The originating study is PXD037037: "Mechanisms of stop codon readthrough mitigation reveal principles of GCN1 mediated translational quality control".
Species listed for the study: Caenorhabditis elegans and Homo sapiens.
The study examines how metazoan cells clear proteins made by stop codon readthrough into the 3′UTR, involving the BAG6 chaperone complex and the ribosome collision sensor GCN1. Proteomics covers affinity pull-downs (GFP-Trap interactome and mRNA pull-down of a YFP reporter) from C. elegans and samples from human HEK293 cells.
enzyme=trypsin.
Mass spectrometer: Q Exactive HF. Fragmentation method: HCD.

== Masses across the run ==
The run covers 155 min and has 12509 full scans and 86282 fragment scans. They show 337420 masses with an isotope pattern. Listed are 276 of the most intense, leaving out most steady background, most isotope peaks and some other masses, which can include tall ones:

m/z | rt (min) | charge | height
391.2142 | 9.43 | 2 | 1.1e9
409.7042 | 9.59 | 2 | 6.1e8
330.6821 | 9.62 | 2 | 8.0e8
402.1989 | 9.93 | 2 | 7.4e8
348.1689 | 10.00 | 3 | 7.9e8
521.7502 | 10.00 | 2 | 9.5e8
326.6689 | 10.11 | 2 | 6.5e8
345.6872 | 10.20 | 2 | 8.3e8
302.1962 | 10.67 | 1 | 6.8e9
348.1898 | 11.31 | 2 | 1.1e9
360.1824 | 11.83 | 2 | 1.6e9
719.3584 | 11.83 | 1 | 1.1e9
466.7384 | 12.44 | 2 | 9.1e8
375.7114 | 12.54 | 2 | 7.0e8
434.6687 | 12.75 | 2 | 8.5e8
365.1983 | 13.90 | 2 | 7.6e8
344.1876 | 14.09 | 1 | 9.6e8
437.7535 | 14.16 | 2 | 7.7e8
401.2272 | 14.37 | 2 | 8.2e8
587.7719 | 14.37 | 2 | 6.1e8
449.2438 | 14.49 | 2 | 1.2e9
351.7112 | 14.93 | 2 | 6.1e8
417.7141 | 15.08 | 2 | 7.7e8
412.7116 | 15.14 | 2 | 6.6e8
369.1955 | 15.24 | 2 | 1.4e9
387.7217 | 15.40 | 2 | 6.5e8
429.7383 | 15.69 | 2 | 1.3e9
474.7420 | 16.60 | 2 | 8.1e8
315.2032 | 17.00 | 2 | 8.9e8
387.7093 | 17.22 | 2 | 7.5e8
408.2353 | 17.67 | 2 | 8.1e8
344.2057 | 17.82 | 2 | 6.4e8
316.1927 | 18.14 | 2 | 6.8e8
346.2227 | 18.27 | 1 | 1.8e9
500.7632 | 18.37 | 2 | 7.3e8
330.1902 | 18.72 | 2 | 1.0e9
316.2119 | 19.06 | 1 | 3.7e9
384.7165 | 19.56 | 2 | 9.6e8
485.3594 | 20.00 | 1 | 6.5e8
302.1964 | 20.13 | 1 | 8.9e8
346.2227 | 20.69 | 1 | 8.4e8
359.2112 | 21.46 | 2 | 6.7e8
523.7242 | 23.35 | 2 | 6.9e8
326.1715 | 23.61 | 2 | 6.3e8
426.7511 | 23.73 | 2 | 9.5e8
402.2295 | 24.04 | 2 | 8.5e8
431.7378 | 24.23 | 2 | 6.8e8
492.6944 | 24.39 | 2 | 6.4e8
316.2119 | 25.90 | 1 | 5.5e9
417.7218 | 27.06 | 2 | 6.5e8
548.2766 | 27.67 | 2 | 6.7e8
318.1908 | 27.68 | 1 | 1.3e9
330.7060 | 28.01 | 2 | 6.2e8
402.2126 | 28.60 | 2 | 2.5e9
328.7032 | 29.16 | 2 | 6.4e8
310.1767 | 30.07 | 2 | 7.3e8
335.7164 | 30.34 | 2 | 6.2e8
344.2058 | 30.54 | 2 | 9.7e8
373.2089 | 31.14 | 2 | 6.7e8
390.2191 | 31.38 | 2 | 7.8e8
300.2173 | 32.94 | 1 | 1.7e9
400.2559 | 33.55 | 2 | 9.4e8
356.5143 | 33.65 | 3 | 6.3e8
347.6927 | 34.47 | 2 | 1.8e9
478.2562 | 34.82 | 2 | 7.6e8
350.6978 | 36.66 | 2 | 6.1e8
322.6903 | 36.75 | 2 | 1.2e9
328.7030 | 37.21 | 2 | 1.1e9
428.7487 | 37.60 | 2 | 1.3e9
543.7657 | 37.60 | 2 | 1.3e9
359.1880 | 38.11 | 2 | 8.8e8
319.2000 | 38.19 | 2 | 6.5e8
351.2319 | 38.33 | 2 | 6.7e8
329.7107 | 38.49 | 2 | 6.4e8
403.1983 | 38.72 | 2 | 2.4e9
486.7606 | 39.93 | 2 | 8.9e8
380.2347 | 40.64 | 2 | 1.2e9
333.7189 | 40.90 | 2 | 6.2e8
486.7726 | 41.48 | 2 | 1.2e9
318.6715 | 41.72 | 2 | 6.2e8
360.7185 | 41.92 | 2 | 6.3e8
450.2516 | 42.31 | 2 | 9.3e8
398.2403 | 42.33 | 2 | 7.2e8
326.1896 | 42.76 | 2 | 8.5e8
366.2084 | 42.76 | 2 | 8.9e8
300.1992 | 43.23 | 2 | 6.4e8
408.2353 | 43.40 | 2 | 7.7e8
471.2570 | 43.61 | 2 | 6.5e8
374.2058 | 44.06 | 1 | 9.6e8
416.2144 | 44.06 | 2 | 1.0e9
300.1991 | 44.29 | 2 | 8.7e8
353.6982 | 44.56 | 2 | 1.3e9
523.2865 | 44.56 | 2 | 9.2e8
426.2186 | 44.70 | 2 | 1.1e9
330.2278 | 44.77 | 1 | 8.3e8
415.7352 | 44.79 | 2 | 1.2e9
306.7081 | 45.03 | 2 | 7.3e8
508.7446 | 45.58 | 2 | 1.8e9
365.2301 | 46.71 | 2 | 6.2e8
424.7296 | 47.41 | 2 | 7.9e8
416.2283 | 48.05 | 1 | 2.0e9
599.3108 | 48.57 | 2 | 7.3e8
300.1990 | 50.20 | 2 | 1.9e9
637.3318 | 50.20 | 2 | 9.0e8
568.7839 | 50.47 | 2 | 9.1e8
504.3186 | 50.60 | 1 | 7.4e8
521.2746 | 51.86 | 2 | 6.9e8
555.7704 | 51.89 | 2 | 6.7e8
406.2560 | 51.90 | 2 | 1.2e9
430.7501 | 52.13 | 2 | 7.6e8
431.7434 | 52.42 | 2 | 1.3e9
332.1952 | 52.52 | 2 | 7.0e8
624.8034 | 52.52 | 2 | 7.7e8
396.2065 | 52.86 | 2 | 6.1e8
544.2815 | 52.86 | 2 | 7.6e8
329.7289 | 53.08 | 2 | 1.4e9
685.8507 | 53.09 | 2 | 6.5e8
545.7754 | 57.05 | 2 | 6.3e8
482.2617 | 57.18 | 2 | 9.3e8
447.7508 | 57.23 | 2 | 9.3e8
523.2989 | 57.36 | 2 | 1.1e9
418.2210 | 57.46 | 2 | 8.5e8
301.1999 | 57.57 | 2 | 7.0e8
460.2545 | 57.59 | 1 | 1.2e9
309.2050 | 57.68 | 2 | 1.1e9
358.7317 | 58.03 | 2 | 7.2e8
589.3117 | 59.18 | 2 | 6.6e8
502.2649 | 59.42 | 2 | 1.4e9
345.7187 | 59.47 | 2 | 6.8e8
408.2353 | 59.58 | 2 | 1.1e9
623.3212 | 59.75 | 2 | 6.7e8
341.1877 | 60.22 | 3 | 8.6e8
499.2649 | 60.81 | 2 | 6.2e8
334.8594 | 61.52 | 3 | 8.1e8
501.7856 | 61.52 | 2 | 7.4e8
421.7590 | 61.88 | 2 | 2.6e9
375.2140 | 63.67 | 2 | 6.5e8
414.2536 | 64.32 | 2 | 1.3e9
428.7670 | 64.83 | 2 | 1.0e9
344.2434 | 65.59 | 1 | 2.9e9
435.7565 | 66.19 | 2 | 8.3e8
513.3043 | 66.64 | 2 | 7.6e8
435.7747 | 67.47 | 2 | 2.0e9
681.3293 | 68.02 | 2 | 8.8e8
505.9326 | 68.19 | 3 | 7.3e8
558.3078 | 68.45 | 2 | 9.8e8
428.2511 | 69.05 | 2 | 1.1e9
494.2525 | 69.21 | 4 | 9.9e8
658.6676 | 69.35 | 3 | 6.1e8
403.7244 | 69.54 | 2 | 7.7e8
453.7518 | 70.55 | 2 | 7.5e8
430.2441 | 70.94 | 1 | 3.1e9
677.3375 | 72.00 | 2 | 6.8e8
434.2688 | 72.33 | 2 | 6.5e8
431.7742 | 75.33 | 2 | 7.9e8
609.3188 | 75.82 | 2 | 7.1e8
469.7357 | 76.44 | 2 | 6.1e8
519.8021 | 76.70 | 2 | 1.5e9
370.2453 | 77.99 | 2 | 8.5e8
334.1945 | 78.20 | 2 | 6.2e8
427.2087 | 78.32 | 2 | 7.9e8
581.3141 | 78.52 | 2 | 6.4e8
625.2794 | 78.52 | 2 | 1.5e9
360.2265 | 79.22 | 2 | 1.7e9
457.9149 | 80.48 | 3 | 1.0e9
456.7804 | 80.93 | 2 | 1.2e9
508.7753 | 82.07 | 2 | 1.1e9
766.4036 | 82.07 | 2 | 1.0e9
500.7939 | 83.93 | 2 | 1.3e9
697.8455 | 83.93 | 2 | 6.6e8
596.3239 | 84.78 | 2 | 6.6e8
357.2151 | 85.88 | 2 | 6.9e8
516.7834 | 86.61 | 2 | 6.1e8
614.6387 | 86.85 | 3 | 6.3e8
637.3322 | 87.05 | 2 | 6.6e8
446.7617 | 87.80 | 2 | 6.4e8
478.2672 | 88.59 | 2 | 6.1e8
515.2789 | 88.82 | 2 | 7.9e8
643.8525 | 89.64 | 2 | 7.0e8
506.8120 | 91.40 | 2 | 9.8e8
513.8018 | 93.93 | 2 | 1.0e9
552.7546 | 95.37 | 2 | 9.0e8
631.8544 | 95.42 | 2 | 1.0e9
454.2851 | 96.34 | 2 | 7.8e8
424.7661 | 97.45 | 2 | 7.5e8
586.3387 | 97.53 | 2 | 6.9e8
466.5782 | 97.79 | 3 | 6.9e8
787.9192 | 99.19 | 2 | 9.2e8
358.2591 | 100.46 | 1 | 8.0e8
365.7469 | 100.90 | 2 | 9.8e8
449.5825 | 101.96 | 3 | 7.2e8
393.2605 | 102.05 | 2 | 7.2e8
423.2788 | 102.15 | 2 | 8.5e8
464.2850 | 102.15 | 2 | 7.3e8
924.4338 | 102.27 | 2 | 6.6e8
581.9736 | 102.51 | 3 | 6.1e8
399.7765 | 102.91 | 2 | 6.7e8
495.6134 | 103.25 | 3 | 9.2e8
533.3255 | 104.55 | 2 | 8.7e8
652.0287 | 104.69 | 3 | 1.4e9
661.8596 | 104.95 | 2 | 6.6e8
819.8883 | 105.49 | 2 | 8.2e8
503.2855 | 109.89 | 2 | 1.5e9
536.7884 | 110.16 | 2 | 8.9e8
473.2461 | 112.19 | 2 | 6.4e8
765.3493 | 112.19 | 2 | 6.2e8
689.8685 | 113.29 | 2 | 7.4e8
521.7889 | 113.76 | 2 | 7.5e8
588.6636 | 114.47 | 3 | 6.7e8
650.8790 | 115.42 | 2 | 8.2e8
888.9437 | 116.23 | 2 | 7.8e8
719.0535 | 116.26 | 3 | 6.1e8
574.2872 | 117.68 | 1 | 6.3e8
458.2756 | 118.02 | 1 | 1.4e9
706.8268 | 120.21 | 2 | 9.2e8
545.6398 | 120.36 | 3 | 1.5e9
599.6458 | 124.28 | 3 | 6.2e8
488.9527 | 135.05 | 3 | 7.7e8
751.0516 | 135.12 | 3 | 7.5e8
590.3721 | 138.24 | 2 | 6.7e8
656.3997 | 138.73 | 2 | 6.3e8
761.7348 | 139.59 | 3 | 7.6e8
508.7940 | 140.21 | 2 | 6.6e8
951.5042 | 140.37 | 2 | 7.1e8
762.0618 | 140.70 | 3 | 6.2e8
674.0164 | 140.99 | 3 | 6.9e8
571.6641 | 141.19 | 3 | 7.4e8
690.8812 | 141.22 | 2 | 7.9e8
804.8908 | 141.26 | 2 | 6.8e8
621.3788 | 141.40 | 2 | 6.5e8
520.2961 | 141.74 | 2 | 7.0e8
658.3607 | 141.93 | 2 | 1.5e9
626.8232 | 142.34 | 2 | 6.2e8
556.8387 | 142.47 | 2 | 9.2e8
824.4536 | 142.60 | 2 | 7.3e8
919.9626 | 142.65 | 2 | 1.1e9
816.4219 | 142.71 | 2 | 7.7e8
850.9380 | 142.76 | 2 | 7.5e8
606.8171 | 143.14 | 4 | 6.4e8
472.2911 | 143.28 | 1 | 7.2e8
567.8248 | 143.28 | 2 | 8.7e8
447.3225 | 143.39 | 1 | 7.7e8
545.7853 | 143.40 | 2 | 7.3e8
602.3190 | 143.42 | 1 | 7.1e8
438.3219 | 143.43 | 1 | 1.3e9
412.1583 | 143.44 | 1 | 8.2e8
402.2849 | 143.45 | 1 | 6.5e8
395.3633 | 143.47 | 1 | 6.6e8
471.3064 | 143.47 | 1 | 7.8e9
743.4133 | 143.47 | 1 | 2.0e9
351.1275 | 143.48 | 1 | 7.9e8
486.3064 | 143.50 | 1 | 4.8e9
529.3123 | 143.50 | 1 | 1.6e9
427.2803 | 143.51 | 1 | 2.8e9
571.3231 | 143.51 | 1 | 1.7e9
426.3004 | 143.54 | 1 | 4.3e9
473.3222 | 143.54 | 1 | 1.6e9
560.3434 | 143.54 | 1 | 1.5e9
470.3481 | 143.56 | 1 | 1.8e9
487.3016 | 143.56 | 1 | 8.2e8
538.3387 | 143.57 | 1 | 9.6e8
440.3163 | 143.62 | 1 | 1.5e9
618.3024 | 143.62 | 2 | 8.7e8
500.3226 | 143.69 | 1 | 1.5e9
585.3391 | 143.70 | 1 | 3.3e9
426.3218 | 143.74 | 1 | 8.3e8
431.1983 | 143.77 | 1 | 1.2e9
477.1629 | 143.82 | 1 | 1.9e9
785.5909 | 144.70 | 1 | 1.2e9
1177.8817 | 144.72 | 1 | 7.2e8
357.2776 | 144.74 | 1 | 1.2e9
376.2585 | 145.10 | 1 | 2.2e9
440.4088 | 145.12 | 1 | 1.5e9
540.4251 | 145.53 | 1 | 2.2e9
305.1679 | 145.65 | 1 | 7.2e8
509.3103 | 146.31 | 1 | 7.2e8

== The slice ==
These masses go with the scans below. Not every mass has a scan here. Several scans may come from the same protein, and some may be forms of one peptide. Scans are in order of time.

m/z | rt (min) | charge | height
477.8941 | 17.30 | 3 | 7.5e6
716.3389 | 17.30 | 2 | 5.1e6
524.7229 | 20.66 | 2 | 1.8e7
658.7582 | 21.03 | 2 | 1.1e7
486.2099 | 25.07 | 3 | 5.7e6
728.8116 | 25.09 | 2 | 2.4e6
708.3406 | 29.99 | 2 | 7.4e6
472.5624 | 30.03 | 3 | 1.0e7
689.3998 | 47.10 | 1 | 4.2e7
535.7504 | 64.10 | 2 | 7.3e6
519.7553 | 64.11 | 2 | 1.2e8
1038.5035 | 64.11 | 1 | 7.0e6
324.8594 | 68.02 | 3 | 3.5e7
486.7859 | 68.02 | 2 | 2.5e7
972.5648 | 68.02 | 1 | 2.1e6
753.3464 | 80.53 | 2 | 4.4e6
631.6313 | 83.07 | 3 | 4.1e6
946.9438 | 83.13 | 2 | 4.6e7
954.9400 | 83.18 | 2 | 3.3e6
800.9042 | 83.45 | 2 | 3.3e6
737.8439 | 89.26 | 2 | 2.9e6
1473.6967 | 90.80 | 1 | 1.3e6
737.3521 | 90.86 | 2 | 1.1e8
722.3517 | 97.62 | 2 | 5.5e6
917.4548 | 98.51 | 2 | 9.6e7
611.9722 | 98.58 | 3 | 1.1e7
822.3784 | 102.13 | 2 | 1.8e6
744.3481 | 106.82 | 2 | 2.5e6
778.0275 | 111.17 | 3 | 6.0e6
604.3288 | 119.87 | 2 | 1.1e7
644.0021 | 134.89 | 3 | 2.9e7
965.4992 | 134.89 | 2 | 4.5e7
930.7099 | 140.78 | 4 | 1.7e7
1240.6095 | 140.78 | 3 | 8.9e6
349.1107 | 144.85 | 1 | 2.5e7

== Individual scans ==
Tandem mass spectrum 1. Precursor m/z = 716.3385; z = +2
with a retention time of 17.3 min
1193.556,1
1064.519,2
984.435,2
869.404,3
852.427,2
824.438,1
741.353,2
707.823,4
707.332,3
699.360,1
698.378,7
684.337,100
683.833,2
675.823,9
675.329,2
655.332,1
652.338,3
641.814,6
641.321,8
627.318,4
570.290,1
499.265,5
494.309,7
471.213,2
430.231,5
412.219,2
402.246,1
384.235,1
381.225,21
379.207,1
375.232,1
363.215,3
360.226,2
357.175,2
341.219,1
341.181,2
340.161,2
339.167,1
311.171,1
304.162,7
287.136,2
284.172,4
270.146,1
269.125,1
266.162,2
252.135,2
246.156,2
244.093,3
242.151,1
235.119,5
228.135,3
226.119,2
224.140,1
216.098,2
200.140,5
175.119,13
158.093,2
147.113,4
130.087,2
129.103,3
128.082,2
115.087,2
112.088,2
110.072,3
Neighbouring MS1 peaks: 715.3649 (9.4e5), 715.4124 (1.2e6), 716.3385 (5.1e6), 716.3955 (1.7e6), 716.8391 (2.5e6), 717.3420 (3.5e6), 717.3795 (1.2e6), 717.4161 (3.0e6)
Proposed peptide: NLRDQPQM[+15.9949]EER (almost certain)
Protein: Vitellogenin-6 (vit-6, P18948)
Matched peaks: p-CH4SO^2 684.337, y1 175.119, y2 304.162, b4 499.265, a2 200.140, b5 627.318, p-NH3^2 707.823, b2 228.135, p-H2O^2 707.332, y6-CH4SO 741.353, b9-CH4SO 1064.519, b7 852.427, immonium R-NH3 112.088, y8-CH4SO 984.435, y1-NH3 158.093, y2-NH3 287.136, a7 824.438, b10-CH4SO 1193.556, b3 384.235

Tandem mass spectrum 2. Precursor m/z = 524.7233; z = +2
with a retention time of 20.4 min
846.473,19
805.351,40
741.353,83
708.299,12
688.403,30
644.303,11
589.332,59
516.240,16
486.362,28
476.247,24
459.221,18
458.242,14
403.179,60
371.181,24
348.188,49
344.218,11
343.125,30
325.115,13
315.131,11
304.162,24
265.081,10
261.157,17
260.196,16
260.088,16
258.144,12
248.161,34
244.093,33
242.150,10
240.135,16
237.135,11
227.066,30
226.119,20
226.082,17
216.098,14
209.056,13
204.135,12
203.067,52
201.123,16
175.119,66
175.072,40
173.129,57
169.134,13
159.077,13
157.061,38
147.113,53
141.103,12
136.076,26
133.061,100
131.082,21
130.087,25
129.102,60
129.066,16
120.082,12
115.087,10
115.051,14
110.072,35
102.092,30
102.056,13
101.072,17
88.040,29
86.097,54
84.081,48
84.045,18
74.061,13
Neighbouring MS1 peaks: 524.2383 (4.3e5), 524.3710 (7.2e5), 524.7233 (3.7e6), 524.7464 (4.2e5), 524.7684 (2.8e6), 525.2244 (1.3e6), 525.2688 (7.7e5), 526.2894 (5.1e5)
Against scan 1, the neutral mass is about 383.23 Da lighter. The peaks in common include that scan's y1 and y2. Shifted by that mass: that scan's b5 to 244.093 (b2 here).
Proposed peptide: DQPQM[+15.9949]EER (almost certain)
Protein: Vitellogenin-6 (vit-6, P18948)
Matched peaks: y6-CH4SO 741.353, y1 175.119, y6^2 403.179, y6 805.351, b2 244.093, b2-NH3 227.066, a1 88.040, y2 304.162, y6-CH4SO^2 371.181, immonium E-H2O 84.045, b2-H2O 226.082, immonium Q 101.072, y4-CH4SO 516.240, a2 216.098, immonium E 102.056, y5 708.299, y5-CH4SO 644.303
Apparently also in the isolation window: SDGTVIQSGGK [z=2] - y1 147.113, b2 203.067, y2 204.135, b3 260.088, y3 261.157, y4 348.188, y5 476.247, y6 589.332, y7 688.403, y9 846.473

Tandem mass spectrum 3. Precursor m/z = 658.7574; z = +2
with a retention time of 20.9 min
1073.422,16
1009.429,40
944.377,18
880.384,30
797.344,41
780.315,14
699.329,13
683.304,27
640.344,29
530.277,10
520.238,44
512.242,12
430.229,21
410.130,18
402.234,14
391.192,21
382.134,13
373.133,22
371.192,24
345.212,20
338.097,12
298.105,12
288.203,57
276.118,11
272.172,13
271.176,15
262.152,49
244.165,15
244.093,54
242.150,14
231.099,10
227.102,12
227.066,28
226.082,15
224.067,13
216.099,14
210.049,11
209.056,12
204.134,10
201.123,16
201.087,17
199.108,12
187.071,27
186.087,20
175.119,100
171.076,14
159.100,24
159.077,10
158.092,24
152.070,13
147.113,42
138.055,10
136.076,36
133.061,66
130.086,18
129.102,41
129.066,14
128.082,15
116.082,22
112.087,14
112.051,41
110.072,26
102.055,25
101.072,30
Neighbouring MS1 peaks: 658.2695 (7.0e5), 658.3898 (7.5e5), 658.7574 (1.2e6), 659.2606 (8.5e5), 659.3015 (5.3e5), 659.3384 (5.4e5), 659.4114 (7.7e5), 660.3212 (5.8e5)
Proposed peptide: DQEM[+15.9949]NYEESR (almost certain)
Protein: Vitellogenin-6 (vit-6, P18948)
Matched peaks: y1 175.119, b2 244.093, y2 262.152, y4 520.238, y6 797.344, y8-CH4SO 1009.429, immonium Y 136.076, immonium Q 101.072, y7-CH4SO 880.384, b2-NH3 227.066, y5 683.304, immonium E 102.055, y1-NH3 158.092, b3 373.133, y3 391.192, y7 944.377, y8 1073.422, b2-H2O 226.082, a2 216.099, y6-NH3 780.315, immonium R-NH3 112.087

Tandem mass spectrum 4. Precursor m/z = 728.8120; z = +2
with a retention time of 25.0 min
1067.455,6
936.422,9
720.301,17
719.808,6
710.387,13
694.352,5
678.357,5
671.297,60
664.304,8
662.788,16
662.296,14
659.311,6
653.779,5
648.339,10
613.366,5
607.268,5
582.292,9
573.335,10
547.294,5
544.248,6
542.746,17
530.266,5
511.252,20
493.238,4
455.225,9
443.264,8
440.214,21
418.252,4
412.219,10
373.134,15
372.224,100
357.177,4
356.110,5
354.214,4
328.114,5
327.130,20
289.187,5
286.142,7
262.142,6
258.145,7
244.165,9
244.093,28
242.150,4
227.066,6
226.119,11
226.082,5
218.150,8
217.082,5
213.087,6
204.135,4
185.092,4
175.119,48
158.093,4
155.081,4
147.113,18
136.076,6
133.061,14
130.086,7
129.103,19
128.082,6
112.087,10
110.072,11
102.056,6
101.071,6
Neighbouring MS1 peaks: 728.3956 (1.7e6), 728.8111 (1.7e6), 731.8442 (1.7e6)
Compared with scan 3, this peptide measures about 140.11 Da heavier. Shared peaks include scan 3's b2, b3 and y1.
Proposed peptide: DQEMNYEESRR (almost certain)
Protein: Vitellogenin-6 (vit-6, P18948)
Matched peaks: y10^2 671.297, y1 175.119, b2 244.093, p-NH3^2 720.301, y8^2 542.746, y10-NH3^2 662.788, b3 373.134, y10-H2O^2 662.296, immonium R-NH3 112.087, y7-NH3 936.422, immonium E 102.056, immonium Y 136.076, p-H2O^2 719.808, b2-NH3 227.066, immonium Q 101.071, y5-NH3 659.311, y8-NH3 1067.455, b3-NH3 356.110, y4-NH3 530.266, y4 547.294, y9^2 607.268, b2-H2O 226.082, y3 418.252, y1-NH3 158.093

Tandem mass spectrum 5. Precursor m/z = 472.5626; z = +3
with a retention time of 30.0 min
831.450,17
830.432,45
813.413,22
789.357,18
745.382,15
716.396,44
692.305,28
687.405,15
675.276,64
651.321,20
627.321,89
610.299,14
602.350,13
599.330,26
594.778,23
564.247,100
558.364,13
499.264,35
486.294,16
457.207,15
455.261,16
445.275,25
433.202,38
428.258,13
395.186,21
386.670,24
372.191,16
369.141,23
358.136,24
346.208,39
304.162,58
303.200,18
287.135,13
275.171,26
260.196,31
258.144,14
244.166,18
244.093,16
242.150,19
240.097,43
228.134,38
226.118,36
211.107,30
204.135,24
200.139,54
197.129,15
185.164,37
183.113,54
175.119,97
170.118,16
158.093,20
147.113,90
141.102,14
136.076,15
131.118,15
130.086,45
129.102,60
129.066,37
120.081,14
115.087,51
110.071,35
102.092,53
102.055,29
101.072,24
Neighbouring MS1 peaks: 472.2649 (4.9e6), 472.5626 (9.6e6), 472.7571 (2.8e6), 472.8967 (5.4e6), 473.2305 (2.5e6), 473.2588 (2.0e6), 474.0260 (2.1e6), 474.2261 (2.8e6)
Against scan 1, this peptide measures about 16.00 Da lighter. The peaks in common include that scan's b2, b4, b5, y1 and y2.
Proposed peptide: NLRDQPQMEER (almost certain)
Protein: Vitellogenin-6 (vit-6, P18948)
Matched peaks: y4 564.247, y1 175.119, b5 627.321, y5-NH3 675.276, y2 304.162, a2 200.139, y3 433.202, b2 228.134, b4 499.264, b2-NH3 211.107, immonium E 102.055, y5 692.305, a5 599.330, y6-NH3^2 386.670, immonium Q 101.072, y9^2 594.778, y6^2 395.186, y10^2 651.321, y1-NH3 158.093, y6 789.357, b5-NH3 610.299, y2-NH3 287.135

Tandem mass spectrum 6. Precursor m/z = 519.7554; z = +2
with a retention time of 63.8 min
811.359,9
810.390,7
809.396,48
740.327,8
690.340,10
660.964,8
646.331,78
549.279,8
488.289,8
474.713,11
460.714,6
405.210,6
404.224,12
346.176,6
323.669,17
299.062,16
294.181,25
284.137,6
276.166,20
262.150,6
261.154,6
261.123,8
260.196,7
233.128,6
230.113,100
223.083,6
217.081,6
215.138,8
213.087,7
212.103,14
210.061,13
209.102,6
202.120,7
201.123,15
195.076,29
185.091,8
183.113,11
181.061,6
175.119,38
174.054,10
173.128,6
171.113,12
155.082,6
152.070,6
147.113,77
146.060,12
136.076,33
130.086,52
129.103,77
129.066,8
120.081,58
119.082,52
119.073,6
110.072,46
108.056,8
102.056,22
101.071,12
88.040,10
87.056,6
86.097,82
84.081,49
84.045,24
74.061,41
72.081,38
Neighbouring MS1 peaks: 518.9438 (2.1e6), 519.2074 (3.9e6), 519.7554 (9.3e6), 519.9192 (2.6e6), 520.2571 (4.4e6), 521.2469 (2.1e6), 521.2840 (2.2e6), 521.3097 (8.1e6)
Proposed peptide: TQYPWTSR (almost certain)
Protein: Vitellogenin-6 (vit-6, P18948)
Matched peaks: b2 230.113, y5 646.331, y6 809.396, a1 74.061, y1 175.119, immonium Y 136.076, immonium Q-NH3 84.045, y5^2 323.669, b2-H2O 212.103, immonium Q 101.071, y4 549.279, a2 202.120, b2-NH3 213.087, y7-NH3^2 460.714, y3-NH3 346.176, y2 262.150

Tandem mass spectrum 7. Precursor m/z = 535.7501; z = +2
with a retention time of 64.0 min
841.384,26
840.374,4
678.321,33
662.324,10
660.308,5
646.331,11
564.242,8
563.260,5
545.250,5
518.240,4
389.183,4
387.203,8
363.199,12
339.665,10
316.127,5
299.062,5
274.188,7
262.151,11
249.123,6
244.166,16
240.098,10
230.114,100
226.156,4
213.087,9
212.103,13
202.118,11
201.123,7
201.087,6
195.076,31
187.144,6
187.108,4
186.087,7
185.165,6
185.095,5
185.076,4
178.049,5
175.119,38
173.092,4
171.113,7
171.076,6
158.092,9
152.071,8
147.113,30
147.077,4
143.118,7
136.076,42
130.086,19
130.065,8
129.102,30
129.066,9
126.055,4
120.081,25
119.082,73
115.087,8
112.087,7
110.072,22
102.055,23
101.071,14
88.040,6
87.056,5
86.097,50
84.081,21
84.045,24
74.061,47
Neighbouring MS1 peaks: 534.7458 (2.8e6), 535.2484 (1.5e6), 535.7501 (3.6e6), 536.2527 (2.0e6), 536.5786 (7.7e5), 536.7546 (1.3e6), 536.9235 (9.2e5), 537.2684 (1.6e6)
Relative to scan 6, this peptide measures about 31.99 Da heavier. Shared peaks include scan 6's b2, y1 and y2. Shifted by that mass, divided by the ion's charge: that scan's y5 to 678.321, y5^2 to 339.665, y6 to 841.384.
Proposed peptide: TQYPW[+31.9898]TSR (highly likely)
Protein: Vitellogenin-6 (vit-6, P18948)
Matched peaks: b2 230.114, a1 74.061, immonium Y 136.076, y1 175.119, y5 678.321, y6 841.384, immonium Q-NH3 84.045, immonium Q 101.071, b2-H2O 212.103, y3 363.199, y2 262.151, a2 202.118, y5^2 339.665, y1-NH3 158.092, b2-NH3 213.087, y4-NH3 564.242, immonium R-NH3 112.087, y4-H2O 563.260, y5-H2O 660.308, QYP internal 389.183

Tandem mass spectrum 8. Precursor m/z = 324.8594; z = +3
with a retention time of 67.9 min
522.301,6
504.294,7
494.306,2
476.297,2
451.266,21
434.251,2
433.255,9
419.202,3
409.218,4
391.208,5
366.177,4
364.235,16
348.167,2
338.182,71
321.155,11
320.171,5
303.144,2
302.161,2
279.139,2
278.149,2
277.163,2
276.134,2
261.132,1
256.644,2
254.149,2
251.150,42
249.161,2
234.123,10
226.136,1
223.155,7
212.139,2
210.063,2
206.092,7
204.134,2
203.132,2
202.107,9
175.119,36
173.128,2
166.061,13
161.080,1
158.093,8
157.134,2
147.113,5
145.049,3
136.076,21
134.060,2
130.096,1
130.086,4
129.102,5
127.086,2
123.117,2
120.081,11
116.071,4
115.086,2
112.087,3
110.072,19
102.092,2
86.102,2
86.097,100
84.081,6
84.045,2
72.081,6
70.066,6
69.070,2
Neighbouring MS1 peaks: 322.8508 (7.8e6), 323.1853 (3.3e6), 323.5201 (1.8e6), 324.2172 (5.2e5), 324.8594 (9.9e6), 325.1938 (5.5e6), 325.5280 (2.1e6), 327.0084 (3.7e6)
Proposed peptide: IHLSALYR (almost certain)
Protein: Vitellogenin-6 (vit-6, P18948)
Matched peaks: immonium L/I 86.097, y2 338.182, b2 251.150, y1 175.119, b4 451.266, immonium Y 136.076, immonium H 110.072, b3 364.235, y2-NH3 321.155, b4-H2O 433.255, y1-NH3 158.093, a2 223.155, b5-H2O 504.294, b5 522.301, y2-H2O 320.171, HLSA internal 409.218, immonium R-NH3 112.087, a5 494.306, y2-NH3^2 161.080, b4^2 226.136

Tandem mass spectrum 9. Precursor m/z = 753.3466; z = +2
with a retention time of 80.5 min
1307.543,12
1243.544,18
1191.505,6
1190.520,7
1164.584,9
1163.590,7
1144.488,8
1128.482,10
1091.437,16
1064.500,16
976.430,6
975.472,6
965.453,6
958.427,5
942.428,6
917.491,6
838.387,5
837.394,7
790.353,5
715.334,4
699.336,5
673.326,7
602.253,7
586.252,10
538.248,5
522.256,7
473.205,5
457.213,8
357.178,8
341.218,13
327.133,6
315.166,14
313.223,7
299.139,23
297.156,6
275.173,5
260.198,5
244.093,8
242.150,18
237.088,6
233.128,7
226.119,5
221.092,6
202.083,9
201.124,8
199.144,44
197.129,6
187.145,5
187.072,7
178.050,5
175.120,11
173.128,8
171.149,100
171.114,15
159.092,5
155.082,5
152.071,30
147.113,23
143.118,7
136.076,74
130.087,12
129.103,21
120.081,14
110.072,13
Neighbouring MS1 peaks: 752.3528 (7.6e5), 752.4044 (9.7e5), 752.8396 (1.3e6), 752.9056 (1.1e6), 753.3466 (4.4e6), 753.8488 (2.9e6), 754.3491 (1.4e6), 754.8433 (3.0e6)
Proposed peptide: VVYGENEIEM[+31.9898]YK (highly likely)
Protein: Vitellogenin-6 (vit-6, P18948)
Matched peaks: a2 171.149, immonium Y 136.076, b2 199.144, y1 147.113, y1-H2O 129.103, y10 1307.543, y1-NH3 130.087, y9 1144.488, NEI internal 357.178, y4 602.253, y7 958.427, y3 473.205, y5 715.334

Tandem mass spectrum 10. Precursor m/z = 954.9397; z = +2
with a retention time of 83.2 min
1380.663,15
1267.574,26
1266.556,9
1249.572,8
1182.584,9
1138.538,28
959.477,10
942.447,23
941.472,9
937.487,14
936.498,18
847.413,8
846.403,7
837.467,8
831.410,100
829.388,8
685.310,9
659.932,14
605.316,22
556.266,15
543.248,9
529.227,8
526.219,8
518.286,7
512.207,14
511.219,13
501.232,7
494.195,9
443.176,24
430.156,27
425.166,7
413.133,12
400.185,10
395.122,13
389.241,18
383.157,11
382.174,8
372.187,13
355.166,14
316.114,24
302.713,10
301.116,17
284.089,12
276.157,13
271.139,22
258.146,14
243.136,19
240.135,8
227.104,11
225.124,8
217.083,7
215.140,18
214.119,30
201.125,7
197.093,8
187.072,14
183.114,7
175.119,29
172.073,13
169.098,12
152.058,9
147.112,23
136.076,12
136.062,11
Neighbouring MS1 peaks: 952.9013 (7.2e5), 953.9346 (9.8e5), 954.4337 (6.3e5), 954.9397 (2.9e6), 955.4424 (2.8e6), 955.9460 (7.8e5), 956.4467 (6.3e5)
Proposed peptide: no confident match

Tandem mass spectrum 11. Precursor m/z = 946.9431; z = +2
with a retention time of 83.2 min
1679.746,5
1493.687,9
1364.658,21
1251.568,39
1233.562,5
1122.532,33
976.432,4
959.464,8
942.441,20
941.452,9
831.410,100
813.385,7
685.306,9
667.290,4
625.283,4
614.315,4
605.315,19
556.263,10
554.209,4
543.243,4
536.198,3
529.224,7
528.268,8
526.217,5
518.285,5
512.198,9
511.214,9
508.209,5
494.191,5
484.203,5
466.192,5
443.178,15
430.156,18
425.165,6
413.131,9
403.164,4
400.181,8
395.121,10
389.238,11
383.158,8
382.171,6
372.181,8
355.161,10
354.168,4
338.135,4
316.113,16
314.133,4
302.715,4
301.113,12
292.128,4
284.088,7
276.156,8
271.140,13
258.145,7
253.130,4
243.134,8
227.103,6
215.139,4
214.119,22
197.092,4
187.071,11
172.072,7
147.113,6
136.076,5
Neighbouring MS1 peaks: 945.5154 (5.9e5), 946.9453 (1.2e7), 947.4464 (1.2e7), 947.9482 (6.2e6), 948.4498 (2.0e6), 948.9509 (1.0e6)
Proposed peptide: VNGEEIEYQPESEIEK (almost certain)
Protein: Vitellogenin-6 (vit-6, P18948)
Matched peaks: y7 831.410, y10 1251.568, y9 1122.532, b2 214.119, y11 1364.658, y8-NH3 942.441, y5 605.315, NGEE internal 430.156, GEE internal 316.113, PESE internal 443.178, b3 271.140, NGE internal 301.113, GE internal 187.071, y3 389.238, PESEI internal 556.263, QPE internal 355.161, y12 1493.687, b5-NH3 512.198, PESEIE internal 685.306, y8-H2O 941.452, b5-H2O 511.214, b4-NH3 383.158, y8 959.464, y2 276.156, EI internal 243.134, b4 400.181, NG internal 172.072, y2-H2O 258.145, b5 529.224, PE internal 227.103, y1 147.113, b4-H2O 382.171, y10-H2O 1233.562, y14 1679.746, y4 518.285, immonium Y 136.076, PES internal 314.133, b3-H2O 253.130, b2-NH3 197.092, YQ internal 292.128, b6-NH3 625.283, EI-CO internal 215.139

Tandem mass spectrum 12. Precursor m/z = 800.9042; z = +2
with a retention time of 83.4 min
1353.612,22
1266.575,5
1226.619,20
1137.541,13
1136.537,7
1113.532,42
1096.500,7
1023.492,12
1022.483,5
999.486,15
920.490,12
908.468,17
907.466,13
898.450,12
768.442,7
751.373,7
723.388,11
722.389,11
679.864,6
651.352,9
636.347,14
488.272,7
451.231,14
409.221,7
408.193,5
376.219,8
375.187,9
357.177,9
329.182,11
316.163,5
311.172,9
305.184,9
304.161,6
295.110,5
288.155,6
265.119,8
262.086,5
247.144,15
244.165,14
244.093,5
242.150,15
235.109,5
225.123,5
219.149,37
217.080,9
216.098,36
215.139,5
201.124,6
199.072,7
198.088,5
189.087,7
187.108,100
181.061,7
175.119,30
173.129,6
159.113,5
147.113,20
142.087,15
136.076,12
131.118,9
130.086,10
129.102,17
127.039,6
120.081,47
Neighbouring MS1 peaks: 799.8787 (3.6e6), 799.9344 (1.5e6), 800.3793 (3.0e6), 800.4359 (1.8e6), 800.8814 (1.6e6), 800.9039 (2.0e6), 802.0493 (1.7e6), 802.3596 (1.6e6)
Proposed peptide: STK[+58.0055]INTFDQVAYR (more likely than not)
Protein: Vitellogenin-6 (vit-6, P18948), if the peptide is right
Matched peaks: immonium F 120.081, y9 1113.532, y1 175.119, y10 1226.619, y8 999.486, y5 636.347, immonium Y 136.076, y7 898.450, INT internal 329.182, INT-H2O internal 311.172, b3-H2O 357.177, b3 375.187, b2 189.087, y6 751.373, b4 488.272, y9-NH3 1096.500, y3 409.221

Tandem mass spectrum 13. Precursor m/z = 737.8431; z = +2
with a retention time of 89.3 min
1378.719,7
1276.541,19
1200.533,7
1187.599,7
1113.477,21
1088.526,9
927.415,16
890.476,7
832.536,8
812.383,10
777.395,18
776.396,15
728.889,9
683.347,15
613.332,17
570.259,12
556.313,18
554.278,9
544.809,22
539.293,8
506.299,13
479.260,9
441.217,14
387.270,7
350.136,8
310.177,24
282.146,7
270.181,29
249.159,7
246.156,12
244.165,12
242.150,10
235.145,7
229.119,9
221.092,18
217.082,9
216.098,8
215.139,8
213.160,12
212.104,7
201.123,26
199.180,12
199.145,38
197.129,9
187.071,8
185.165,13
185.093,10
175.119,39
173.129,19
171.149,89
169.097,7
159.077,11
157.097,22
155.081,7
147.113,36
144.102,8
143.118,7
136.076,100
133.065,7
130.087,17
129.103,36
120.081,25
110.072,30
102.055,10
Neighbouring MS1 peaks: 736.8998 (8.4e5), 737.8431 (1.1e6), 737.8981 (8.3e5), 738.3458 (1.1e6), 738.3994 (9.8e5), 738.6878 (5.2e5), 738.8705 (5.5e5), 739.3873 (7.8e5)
Relative to scan 9, this peptide measures about 31.01 Da lighter. The peaks in common include scan 9's b2 and y1. Moved by the same mass: scan 9's y7 to 927.415, y9 to 1113.477, y10 to 1276.541.
Proposed peptide: VVYGEN[+0.9840]EIEMYK (almost certain)
Protein: Vitellogenin-6 (vit-6, P18948)
Matched peaks: immonium Y 136.076, a2 171.149, b2 199.145, y1-H2O 129.103, y1 147.113, y2 310.177, y9 1113.477, y10 1276.541, y1-NH3 130.087, y7 927.415, y5 683.347, y3 441.217, y4 570.259, y6 812.383, immonium E 102.055, YGE internal 350.136

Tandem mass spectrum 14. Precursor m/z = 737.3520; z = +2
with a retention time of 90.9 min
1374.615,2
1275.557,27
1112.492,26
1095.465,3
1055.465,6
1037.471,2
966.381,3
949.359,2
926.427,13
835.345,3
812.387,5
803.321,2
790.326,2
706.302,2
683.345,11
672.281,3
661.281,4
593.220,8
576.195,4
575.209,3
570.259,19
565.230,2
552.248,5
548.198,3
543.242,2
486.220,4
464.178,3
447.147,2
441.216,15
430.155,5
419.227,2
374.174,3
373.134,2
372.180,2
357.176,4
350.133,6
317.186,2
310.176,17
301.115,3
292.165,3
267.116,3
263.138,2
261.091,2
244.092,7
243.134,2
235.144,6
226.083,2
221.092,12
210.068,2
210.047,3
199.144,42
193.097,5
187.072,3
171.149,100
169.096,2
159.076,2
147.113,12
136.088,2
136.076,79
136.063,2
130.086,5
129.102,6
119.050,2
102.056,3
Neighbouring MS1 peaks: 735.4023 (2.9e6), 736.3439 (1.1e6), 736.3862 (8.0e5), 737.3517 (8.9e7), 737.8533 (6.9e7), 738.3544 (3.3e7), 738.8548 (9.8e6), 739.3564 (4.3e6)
Against scan 13, the neutral mass is about 0.98 Da lighter. The peaks in common include scan 13's b2, y1, y2, y3, y4, y5 and y6. Shifted by that mass: scan 13's y7 to 926.427, y9 to 1112.492, y10 to 1275.557.
Proposed peptide: VVYGENEIEMYK (almost certain)
Protein: Vitellogenin-6 (vit-6, P18948)
Matched peaks: a2 171.149, immonium Y 136.076, b2 199.144, y10 1275.557, y9 1112.492, y4 570.259, y2 310.176, y3 441.216, y7 926.427, y1 147.113, YG internal 221.092, y5 683.345, EN internal 244.092, YGE internal 350.133, y1-H2O 129.102, y8 1055.465, VY-CO internal 235.144, y4-H2O 552.248, YG-CO internal 193.097, y6 812.387, y1-NH3 130.086, GENE internal 430.155, NEI internal 357.176, ENEI internal 486.220, y9-NH3 1095.465, y2-H2O 292.165, GEN internal 301.115, immonium E 102.056, GE internal 187.072, IEM internal 374.174, YGEN internal 464.178, EI internal 243.134, EN-H2O internal 226.083, VY internal 263.138, b4 419.227, EM internal 261.091, ENE internal 373.134, y11 1374.615, GE-CO internal 159.076

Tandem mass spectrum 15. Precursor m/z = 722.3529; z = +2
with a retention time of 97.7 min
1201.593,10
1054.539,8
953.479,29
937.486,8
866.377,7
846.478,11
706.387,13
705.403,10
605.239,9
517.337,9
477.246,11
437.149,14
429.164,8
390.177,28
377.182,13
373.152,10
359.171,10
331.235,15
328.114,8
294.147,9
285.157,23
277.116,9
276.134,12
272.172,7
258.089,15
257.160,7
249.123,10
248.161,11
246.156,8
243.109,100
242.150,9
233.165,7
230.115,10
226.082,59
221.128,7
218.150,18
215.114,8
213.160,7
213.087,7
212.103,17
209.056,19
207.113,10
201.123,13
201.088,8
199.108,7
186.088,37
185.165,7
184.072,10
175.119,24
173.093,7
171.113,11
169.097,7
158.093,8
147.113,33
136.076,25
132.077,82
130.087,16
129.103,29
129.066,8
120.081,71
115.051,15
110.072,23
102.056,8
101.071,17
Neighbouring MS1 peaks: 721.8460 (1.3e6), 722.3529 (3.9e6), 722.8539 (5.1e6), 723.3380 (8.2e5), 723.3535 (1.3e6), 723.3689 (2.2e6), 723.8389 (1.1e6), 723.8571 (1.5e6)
Proposed peptide: NQFTP[+15.9949]C[+57.0215]YSVLAK (more likely than not)
Protein: Vitellogenin-6 (vit-6, P18948), if the peptide is right
Matched peaks: b2 243.109, immonium F 120.081, b2-NH3 226.082, y1 147.113, y1-H2O 129.103, y8 953.479, b3 390.177, immonium Y 136.076, y2 218.150, immonium Q 101.071, y1-NH3 130.087, y3 331.235, P[+15.9949]C[+57.0215]Y internal 437.149, y2-NH3 201.123, QFT internal 377.182, QF internal 276.134, y8^2 477.246, y10 1201.593, FT internal 249.123, QFT-H2O internal 359.171, b3-NH3 373.152, y5 517.337, a2 215.114, VL internal 213.160, FT-CO internal 221.128, VL-CO internal 185.165

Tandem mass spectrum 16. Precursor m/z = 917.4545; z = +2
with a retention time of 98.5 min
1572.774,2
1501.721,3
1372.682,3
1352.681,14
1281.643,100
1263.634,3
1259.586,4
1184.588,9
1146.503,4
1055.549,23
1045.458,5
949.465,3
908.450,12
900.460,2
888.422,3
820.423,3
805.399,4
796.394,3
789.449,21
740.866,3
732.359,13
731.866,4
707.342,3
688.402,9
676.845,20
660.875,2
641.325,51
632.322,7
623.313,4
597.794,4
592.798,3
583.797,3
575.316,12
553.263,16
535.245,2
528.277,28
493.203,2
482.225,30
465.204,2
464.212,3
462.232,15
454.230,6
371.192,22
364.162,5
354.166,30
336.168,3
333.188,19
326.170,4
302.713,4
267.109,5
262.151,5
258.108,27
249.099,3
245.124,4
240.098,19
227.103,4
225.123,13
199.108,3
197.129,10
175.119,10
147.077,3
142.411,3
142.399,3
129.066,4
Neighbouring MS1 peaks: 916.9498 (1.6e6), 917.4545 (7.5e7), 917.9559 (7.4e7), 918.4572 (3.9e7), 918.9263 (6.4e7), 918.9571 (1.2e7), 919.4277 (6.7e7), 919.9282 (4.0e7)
Proposed peptide: [-17.0265]-QIEQAPEHETLLEASR (almost certain)
Protein: Vitellogenin-6 (vit-6, P18948)
Matched peaks: y11 1281.643, y11^2 641.325, b4 482.225, b3 354.166, y9^2 528.277, EQ internal 258.108, y9 1055.549, IEQ internal 371.192, y7 789.449, y12^2 676.845, EQ-H2O internal 240.098, y3 333.188, b5 553.263, y4 462.232, y12 1352.681, b2 225.123, y13-NH3^2 732.359, y5 575.316, p-H2O^2 908.450, a2 197.129, y1 175.119, y10 1184.588, y6 688.402, y11-H2O^2 632.322, a4 454.230, b9 1045.458, PEH internal 364.162, y2 262.151, EH internal 267.109, a3 326.170, b11 1259.586, y13-H2O^2 731.866, PE internal 227.103, y14^2 805.399, b10 1146.503, y2-NH3 245.124, y11-H2O 1263.634, b12 1372.682, EH-H2O internal 249.099, b4-H2O 464.212, PE-CO internal 199.108, y10-H2O^2 583.797, y14-H2O^2 796.394, y10^2 592.798, b13 1501.721, y13^2 740.866, PEHE internal 493.203, b5-H2O 535.245

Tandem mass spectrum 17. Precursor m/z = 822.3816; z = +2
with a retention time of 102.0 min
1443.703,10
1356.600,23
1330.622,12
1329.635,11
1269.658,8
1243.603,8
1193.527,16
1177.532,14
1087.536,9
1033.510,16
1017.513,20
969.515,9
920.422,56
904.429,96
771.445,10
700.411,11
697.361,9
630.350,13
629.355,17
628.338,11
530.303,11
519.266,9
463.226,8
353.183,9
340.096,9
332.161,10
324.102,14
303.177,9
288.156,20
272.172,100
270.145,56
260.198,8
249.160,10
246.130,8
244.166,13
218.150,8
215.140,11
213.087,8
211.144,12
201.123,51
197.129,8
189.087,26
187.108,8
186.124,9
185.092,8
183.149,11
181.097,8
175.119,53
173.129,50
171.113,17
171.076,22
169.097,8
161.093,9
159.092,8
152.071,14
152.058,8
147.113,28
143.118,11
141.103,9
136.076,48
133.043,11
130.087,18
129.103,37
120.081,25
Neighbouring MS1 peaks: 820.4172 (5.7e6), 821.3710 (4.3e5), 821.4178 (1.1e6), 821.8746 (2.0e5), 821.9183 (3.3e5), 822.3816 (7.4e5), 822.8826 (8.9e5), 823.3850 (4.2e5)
Proposed peptide: TSVYC[+57.0215]LP[+15.9949]SSNSWAR (about even); else TSVYC[+57.0215]LPSSNSW[+15.9949]AR (less likely)
Protein: Vitellogenin-6 (vit-6, P18948), if the peptide is right
Matched peaks under the best match: b3-H2O 270.145, y8 920.422, y1 175.119, immonium Y 136.076, b2 189.087, y11 1356.600, b2-H2O 171.076, b3 288.156, y9 1033.510, y10 1193.527, immonium C(cam) 133.043, a2 161.093, y4 519.266, immonium W 159.092

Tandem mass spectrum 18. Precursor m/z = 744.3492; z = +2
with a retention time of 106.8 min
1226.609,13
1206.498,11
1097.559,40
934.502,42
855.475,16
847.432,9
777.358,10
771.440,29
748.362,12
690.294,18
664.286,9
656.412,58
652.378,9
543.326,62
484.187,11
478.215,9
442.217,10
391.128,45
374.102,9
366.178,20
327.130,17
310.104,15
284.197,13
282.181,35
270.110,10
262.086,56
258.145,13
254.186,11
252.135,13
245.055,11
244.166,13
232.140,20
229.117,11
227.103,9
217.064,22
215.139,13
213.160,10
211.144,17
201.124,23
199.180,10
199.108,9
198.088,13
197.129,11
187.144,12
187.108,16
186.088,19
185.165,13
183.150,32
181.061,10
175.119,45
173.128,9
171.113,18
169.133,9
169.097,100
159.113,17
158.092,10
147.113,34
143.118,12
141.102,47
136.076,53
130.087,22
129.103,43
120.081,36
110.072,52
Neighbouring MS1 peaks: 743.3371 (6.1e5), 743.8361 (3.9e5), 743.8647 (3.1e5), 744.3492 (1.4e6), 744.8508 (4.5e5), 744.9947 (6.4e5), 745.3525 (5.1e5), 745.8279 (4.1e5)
Proposed peptide: M[+15.9949]NEYYDLPTIGR (almost certain)
Protein: 3'-5' exonuclease crn-4 (crn-4, Q10905)
Matched peaks: y5 543.326, y6 656.412, b2 262.086, immonium Y 136.076, y1 175.119, b3 391.128, y8 934.502, y9 1097.559, y7 771.440, y2 232.140, b3-CH4SO 327.130, b2-CH4SO 198.088, y10 1226.609, y1-NH3 158.092, b3-NH3 374.102

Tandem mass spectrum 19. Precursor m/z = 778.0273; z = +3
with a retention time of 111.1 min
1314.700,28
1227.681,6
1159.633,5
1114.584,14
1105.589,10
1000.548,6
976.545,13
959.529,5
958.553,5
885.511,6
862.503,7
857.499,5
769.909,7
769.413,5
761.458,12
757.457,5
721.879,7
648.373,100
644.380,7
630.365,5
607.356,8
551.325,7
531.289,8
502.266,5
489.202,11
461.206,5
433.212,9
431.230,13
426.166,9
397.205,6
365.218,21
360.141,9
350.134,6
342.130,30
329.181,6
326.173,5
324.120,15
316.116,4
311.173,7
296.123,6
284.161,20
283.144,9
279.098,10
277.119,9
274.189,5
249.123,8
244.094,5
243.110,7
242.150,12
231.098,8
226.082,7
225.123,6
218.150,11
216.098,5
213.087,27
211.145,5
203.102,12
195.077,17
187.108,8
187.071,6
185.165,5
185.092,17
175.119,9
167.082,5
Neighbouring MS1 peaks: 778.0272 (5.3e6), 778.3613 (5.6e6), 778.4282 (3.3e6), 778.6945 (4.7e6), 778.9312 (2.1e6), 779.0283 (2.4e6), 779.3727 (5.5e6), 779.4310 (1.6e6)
Proposed peptide: ETEFYDAENQENTIPK[+58.0055]FAK (more likely than not)
Protein: Vitellogenin-6 (vit-6, P18948), if the peptide is right
Matched peaks: y5 648.373, b3-H2O 342.130, b2-H2O 213.087, y3 365.218, PK[+58.0055] internal 284.161, y8 976.545, PK[+58.0055]F internal 431.230, a2 203.102, y6 761.458, y2 218.150, b4-H2O 489.202, YD internal 279.098, y9 1105.589, b3 360.141, EF internal 277.119, FYD internal 426.166, b2 231.098, EF-CO internal 249.123, y7 862.503, NQ internal 243.110, NTI-H2O internal 311.173, EN-H2O internal 226.082, y4 551.325, NTI internal 329.181, YDA internal 350.134, DA internal 187.071, NT internal 216.098, PK[+58.0055]FA internal 502.266, EN internal 244.094, y8-NH3 959.529, IP internal 211.145, DAE internal 316.116

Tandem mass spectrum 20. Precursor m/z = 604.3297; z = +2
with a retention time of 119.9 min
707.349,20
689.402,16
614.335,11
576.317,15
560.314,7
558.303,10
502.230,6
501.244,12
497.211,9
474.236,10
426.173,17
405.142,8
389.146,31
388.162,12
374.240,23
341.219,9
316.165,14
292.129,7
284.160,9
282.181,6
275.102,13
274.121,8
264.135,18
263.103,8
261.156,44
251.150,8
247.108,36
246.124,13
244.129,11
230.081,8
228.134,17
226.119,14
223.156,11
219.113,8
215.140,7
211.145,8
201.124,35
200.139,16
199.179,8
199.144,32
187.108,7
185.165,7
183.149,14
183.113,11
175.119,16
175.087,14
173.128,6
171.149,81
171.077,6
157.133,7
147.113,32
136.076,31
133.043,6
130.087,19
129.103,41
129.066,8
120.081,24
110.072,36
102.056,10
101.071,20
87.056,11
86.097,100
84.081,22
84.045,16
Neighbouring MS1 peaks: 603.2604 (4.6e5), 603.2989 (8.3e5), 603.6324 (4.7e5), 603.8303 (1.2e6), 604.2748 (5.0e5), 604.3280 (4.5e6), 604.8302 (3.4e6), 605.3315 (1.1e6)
Proposed peptide: QYNIIW[+15.9949]LNK (more likely than not)
Protein: Vitellogenin-6 (vit-6, P18948), if the peptide is right
Matched peaks: immonium L/I 86.097, y2 261.156, y1-H2O 129.103, y1 147.113, b3-NH3 389.146, immonium Y 136.076, y3 374.240, immonium K-NH3 84.081, a1 101.071, y1-NH3 130.087, a2 264.135, immonium Q-NH3 84.045, y5 689.402, y4 576.317, b2-NH3 275.102, b4-H2O 501.244, b3-H2O 388.162, y2-NH3 244.129, immonium N 87.056, b5-H2O 614.335, y4-H2O 558.303, NII internal 341.219, b2-H2O 274.121, b2 292.129, b4-NH3 502.230

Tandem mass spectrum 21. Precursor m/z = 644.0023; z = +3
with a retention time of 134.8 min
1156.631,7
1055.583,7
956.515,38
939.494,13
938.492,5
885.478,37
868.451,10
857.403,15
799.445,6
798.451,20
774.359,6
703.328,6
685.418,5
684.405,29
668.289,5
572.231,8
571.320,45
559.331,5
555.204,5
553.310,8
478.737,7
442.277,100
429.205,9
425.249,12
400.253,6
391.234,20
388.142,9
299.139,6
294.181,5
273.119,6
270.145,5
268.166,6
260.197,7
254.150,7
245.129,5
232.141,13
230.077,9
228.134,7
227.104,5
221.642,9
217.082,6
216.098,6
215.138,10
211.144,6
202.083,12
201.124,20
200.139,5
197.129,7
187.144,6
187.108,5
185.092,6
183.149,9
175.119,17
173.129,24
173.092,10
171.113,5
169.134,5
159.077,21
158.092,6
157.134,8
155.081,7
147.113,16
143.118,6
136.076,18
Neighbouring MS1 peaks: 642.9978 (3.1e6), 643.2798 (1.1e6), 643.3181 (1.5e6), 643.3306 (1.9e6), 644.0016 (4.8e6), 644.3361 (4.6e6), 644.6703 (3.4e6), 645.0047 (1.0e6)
Proposed peptide: SANDTTLATVASNLEPIGR (almost certain)
Protein: Guanine nucleotide-binding protein subunit beta-1 (gpb-1, P17343)
Matched peaks: y4 442.277, y5 571.320, y9 956.515, y8 885.478, y6 684.405, TV-CO internal 173.129, b2 159.077, y7 798.451, TV internal 201.124, y1 175.119, b9-H2O 857.403, y9-NH3 939.494, y2 232.141, y4-NH3 425.249, SN internal 202.083, AT internal 173.092, TL internal 215.138, y8-NH3 868.451, b4 388.142, ND internal 230.077, PI-CO internal 183.149, y4^2 221.642, b6-H2O 572.231, y5-H2O 553.310, AT-H2O internal 155.081, NL internal 228.134, y10 1055.583, TL-H2O internal 197.129, y11 1156.631, y1-NH3 158.092, DT internal 217.082, PIG internal 268.166, PI internal 211.144, VA-CO internal 143.118, TL-CO internal 187.144, b8 774.359, b7 703.328, b3 273.119, EP internal 227.104, VA internal 171.113, NL-CO internal 200.139

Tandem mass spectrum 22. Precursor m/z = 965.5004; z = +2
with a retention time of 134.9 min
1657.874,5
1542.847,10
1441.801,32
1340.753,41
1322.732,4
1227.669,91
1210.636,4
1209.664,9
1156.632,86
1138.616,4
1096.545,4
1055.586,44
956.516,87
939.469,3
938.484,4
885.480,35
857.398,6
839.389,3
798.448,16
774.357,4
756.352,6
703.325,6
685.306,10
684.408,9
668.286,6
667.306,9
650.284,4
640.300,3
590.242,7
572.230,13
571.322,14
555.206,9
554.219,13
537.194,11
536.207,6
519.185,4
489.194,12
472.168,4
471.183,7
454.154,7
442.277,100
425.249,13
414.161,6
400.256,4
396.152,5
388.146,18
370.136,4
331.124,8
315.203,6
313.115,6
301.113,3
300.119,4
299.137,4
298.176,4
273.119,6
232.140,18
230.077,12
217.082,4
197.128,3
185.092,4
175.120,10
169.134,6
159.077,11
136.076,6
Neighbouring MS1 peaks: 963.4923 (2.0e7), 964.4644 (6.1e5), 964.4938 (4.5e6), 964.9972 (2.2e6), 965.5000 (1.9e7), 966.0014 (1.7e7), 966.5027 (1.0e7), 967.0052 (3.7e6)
Same neutral mass as scan 21, at another charge and at about the same time. The peaks in common include that scan's y4, y5, y6, y7, y8, y9, y10 and y11.
Proposed peptide: SANDTTLATVASNLEPIGR (almost certain)
Protein: Guanine nucleotide-binding protein subunit beta-1 (gpb-1, P17343)
Matched peaks: y4 442.277, y12 1227.669, y9 956.516, y11 1156.632, y10 1055.586, y13 1340.753, y8 885.480, y14 1441.801, y2 232.140, b4 388.146, y7 798.448, y5 571.322, b6-H2O 572.230, y4-NH3 425.249, ND internal 230.077, b5 489.194, b2 159.077, y15 1542.847, y1 175.120, y6 684.408, y12-H2O 1209.664, NDT internal 331.124, b5-H2O 471.183, b6 590.242, b3 273.119, NDT-H2O internal 313.115, b9-H2O 857.398, b8-H2O 756.352, b7 703.325, y16 1657.874, y13-H2O 1322.732, y12-NH3 1210.636, b4-H2O 370.136, y11-H2O 1138.616, b8 774.357, b5-NH3 472.168, DT internal 217.082, AND internal 301.113

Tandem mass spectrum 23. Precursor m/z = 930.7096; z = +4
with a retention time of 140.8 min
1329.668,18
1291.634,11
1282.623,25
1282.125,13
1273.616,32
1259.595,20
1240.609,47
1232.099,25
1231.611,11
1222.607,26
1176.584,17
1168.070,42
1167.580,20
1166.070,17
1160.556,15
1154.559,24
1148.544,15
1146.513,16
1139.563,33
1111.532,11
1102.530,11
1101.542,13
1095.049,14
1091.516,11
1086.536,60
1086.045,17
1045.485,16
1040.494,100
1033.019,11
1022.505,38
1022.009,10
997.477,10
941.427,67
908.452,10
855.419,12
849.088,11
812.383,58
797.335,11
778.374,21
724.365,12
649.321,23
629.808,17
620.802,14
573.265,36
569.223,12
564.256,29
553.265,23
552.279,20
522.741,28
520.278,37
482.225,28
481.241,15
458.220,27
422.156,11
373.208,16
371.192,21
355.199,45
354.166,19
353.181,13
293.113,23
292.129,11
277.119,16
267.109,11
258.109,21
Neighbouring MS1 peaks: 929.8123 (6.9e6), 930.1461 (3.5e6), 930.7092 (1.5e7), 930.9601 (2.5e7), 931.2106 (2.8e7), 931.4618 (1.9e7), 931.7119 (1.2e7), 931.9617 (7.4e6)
Proposed peptide: QIEQAPEHETLLEASRLDQYQTVVEYEFEPK (almost certain)
Protein: Vitellogenin-6 (vit-6, P18948)
Matched peaks: y8 1040.494, y7 941.427, b19-NH3^2 1086.536, y6 812.383, y10 1240.609, y3-H2O 355.199, b20-NH3^2 1168.070, y16^2 1022.505, y4 520.278, b10-H2O^2 573.265, y9 1139.563, b4-NH3 482.225, b9-H2O^2 522.741, b8-H2O^2 458.220, y20^2 1222.607, b21-NH3^2 1232.099, b22-NH3^2 1282.623, EY internal 293.113, b5-NH3 553.265, y5 649.321, b7-H2O 778.374, b3 371.192, EQ internal 258.109, b11-NH3 1259.595, b20-H2O^2 1167.580, b5-H2O 552.279, b3-NH3 354.166, y22^2 1329.668, b11-H2O^2 629.808, y19^2 1166.070, b19-H2O^2 1086.045, b20^2 1176.584, y3 373.208, EF internal 277.119, b10-NH3 1146.513, b4-H2O 481.241, b19^2 1095.049, b22-H2O^2 1282.125, b3-H2O 353.181, y18^2 1101.542, EYEF internal 569.223, EYE internal 422.156, EH internal 267.109, b21-H2O^2 1231.611, QY internal 292.129, b18-H2O^2 1022.009, b16-NH3^2 908.452

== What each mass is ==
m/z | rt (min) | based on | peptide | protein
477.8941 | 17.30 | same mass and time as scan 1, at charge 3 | NLRDQPQM[+15.9949]EER | vit-6
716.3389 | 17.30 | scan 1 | NLRDQPQM[+15.9949]EER | vit-6
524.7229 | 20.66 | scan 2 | DQPQM[+15.9949]EER | vit-6
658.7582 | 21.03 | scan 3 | DQEM[+15.9949]NYEESR | vit-6
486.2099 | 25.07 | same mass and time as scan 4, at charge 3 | DQEMNYEESRR | vit-6
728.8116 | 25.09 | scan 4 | DQEMNYEESRR | vit-6
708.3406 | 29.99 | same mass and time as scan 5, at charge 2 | NLRDQPQMEER | vit-6
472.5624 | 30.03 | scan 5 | NLRDQPQMEER | vit-6
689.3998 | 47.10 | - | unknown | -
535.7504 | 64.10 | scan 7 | TQYPW[+31.9898]TSR | vit-6
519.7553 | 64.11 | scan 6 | TQYPWTSR | vit-6
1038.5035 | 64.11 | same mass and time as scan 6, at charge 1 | TQYPWTSR | vit-6
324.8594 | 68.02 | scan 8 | IHLSALYR | vit-6
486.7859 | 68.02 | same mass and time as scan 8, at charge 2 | IHLSALYR | vit-6
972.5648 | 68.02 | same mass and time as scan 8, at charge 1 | IHLSALYR | vit-6
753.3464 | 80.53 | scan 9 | VVYGENEIEM[+31.9898]YK | vit-6
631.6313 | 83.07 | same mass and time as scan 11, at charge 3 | VNGEEIEYQPESEIEK | vit-6
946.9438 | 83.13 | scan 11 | VNGEEIEYQPESEIEK | vit-6
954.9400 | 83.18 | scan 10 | unknown | -
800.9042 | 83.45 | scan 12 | STK[+58.0055]INTFDQVAYR (uncertain) | vit-6, if the peptide is right
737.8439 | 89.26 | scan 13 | VVYGEN[+0.9840]EIEMYK | vit-6
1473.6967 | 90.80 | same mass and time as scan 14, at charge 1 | VVYGENEIEMYK | vit-6
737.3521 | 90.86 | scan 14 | VVYGENEIEMYK | vit-6
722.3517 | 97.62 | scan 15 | NQFTP[+15.9949]C[+57.0215]YSVLAK (uncertain) | vit-6, if the peptide is right
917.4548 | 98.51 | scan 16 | [-17.0265]-QIEQAPEHETLLEASR | vit-6
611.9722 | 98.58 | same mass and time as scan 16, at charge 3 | [-17.0265]-QIEQAPEHETLLEASR | vit-6
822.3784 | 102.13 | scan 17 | TSVYC[+57.0215]LP[+15.9949]SSNSWAR (uncertain) | vit-6, if the peptide is right
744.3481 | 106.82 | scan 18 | M[+15.9949]NEYYDLPTIGR | crn-4
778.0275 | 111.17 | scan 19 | ETEFYDAENQENTIPK[+58.0055]FAK (uncertain) | vit-6, if the peptide is right
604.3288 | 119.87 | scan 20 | QYNIIW[+15.9949]LNK (uncertain) | vit-6, if the peptide is right
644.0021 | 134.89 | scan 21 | SANDTTLATVASNLEPIGR | gpb-1
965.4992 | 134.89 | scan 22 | SANDTTLATVASNLEPIGR | gpb-1
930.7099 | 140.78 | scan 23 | QIEQAPEHETLLEASRLDQYQTVVEYEFEPK | vit-6
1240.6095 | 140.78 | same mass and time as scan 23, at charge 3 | QIEQAPEHETLLEASRLDQYQTVVEYEFEPK | vit-6
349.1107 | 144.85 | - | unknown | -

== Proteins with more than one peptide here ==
- Scans 1, 2, 3, 4, 5, 6, 7, 8, 9, 11, 13, 14, 16 and 23: 10 peptides of Vitellogenin-6 (vit-6, P18948). These scans cover residues 1205-1235, 1253-1260, 1399-1410, 1419-1434, 1465-1472, 1539-1549 and 1626-1636 of its 1651 residues. Scans 12, 15, 17, 19 and 20 may belong here too.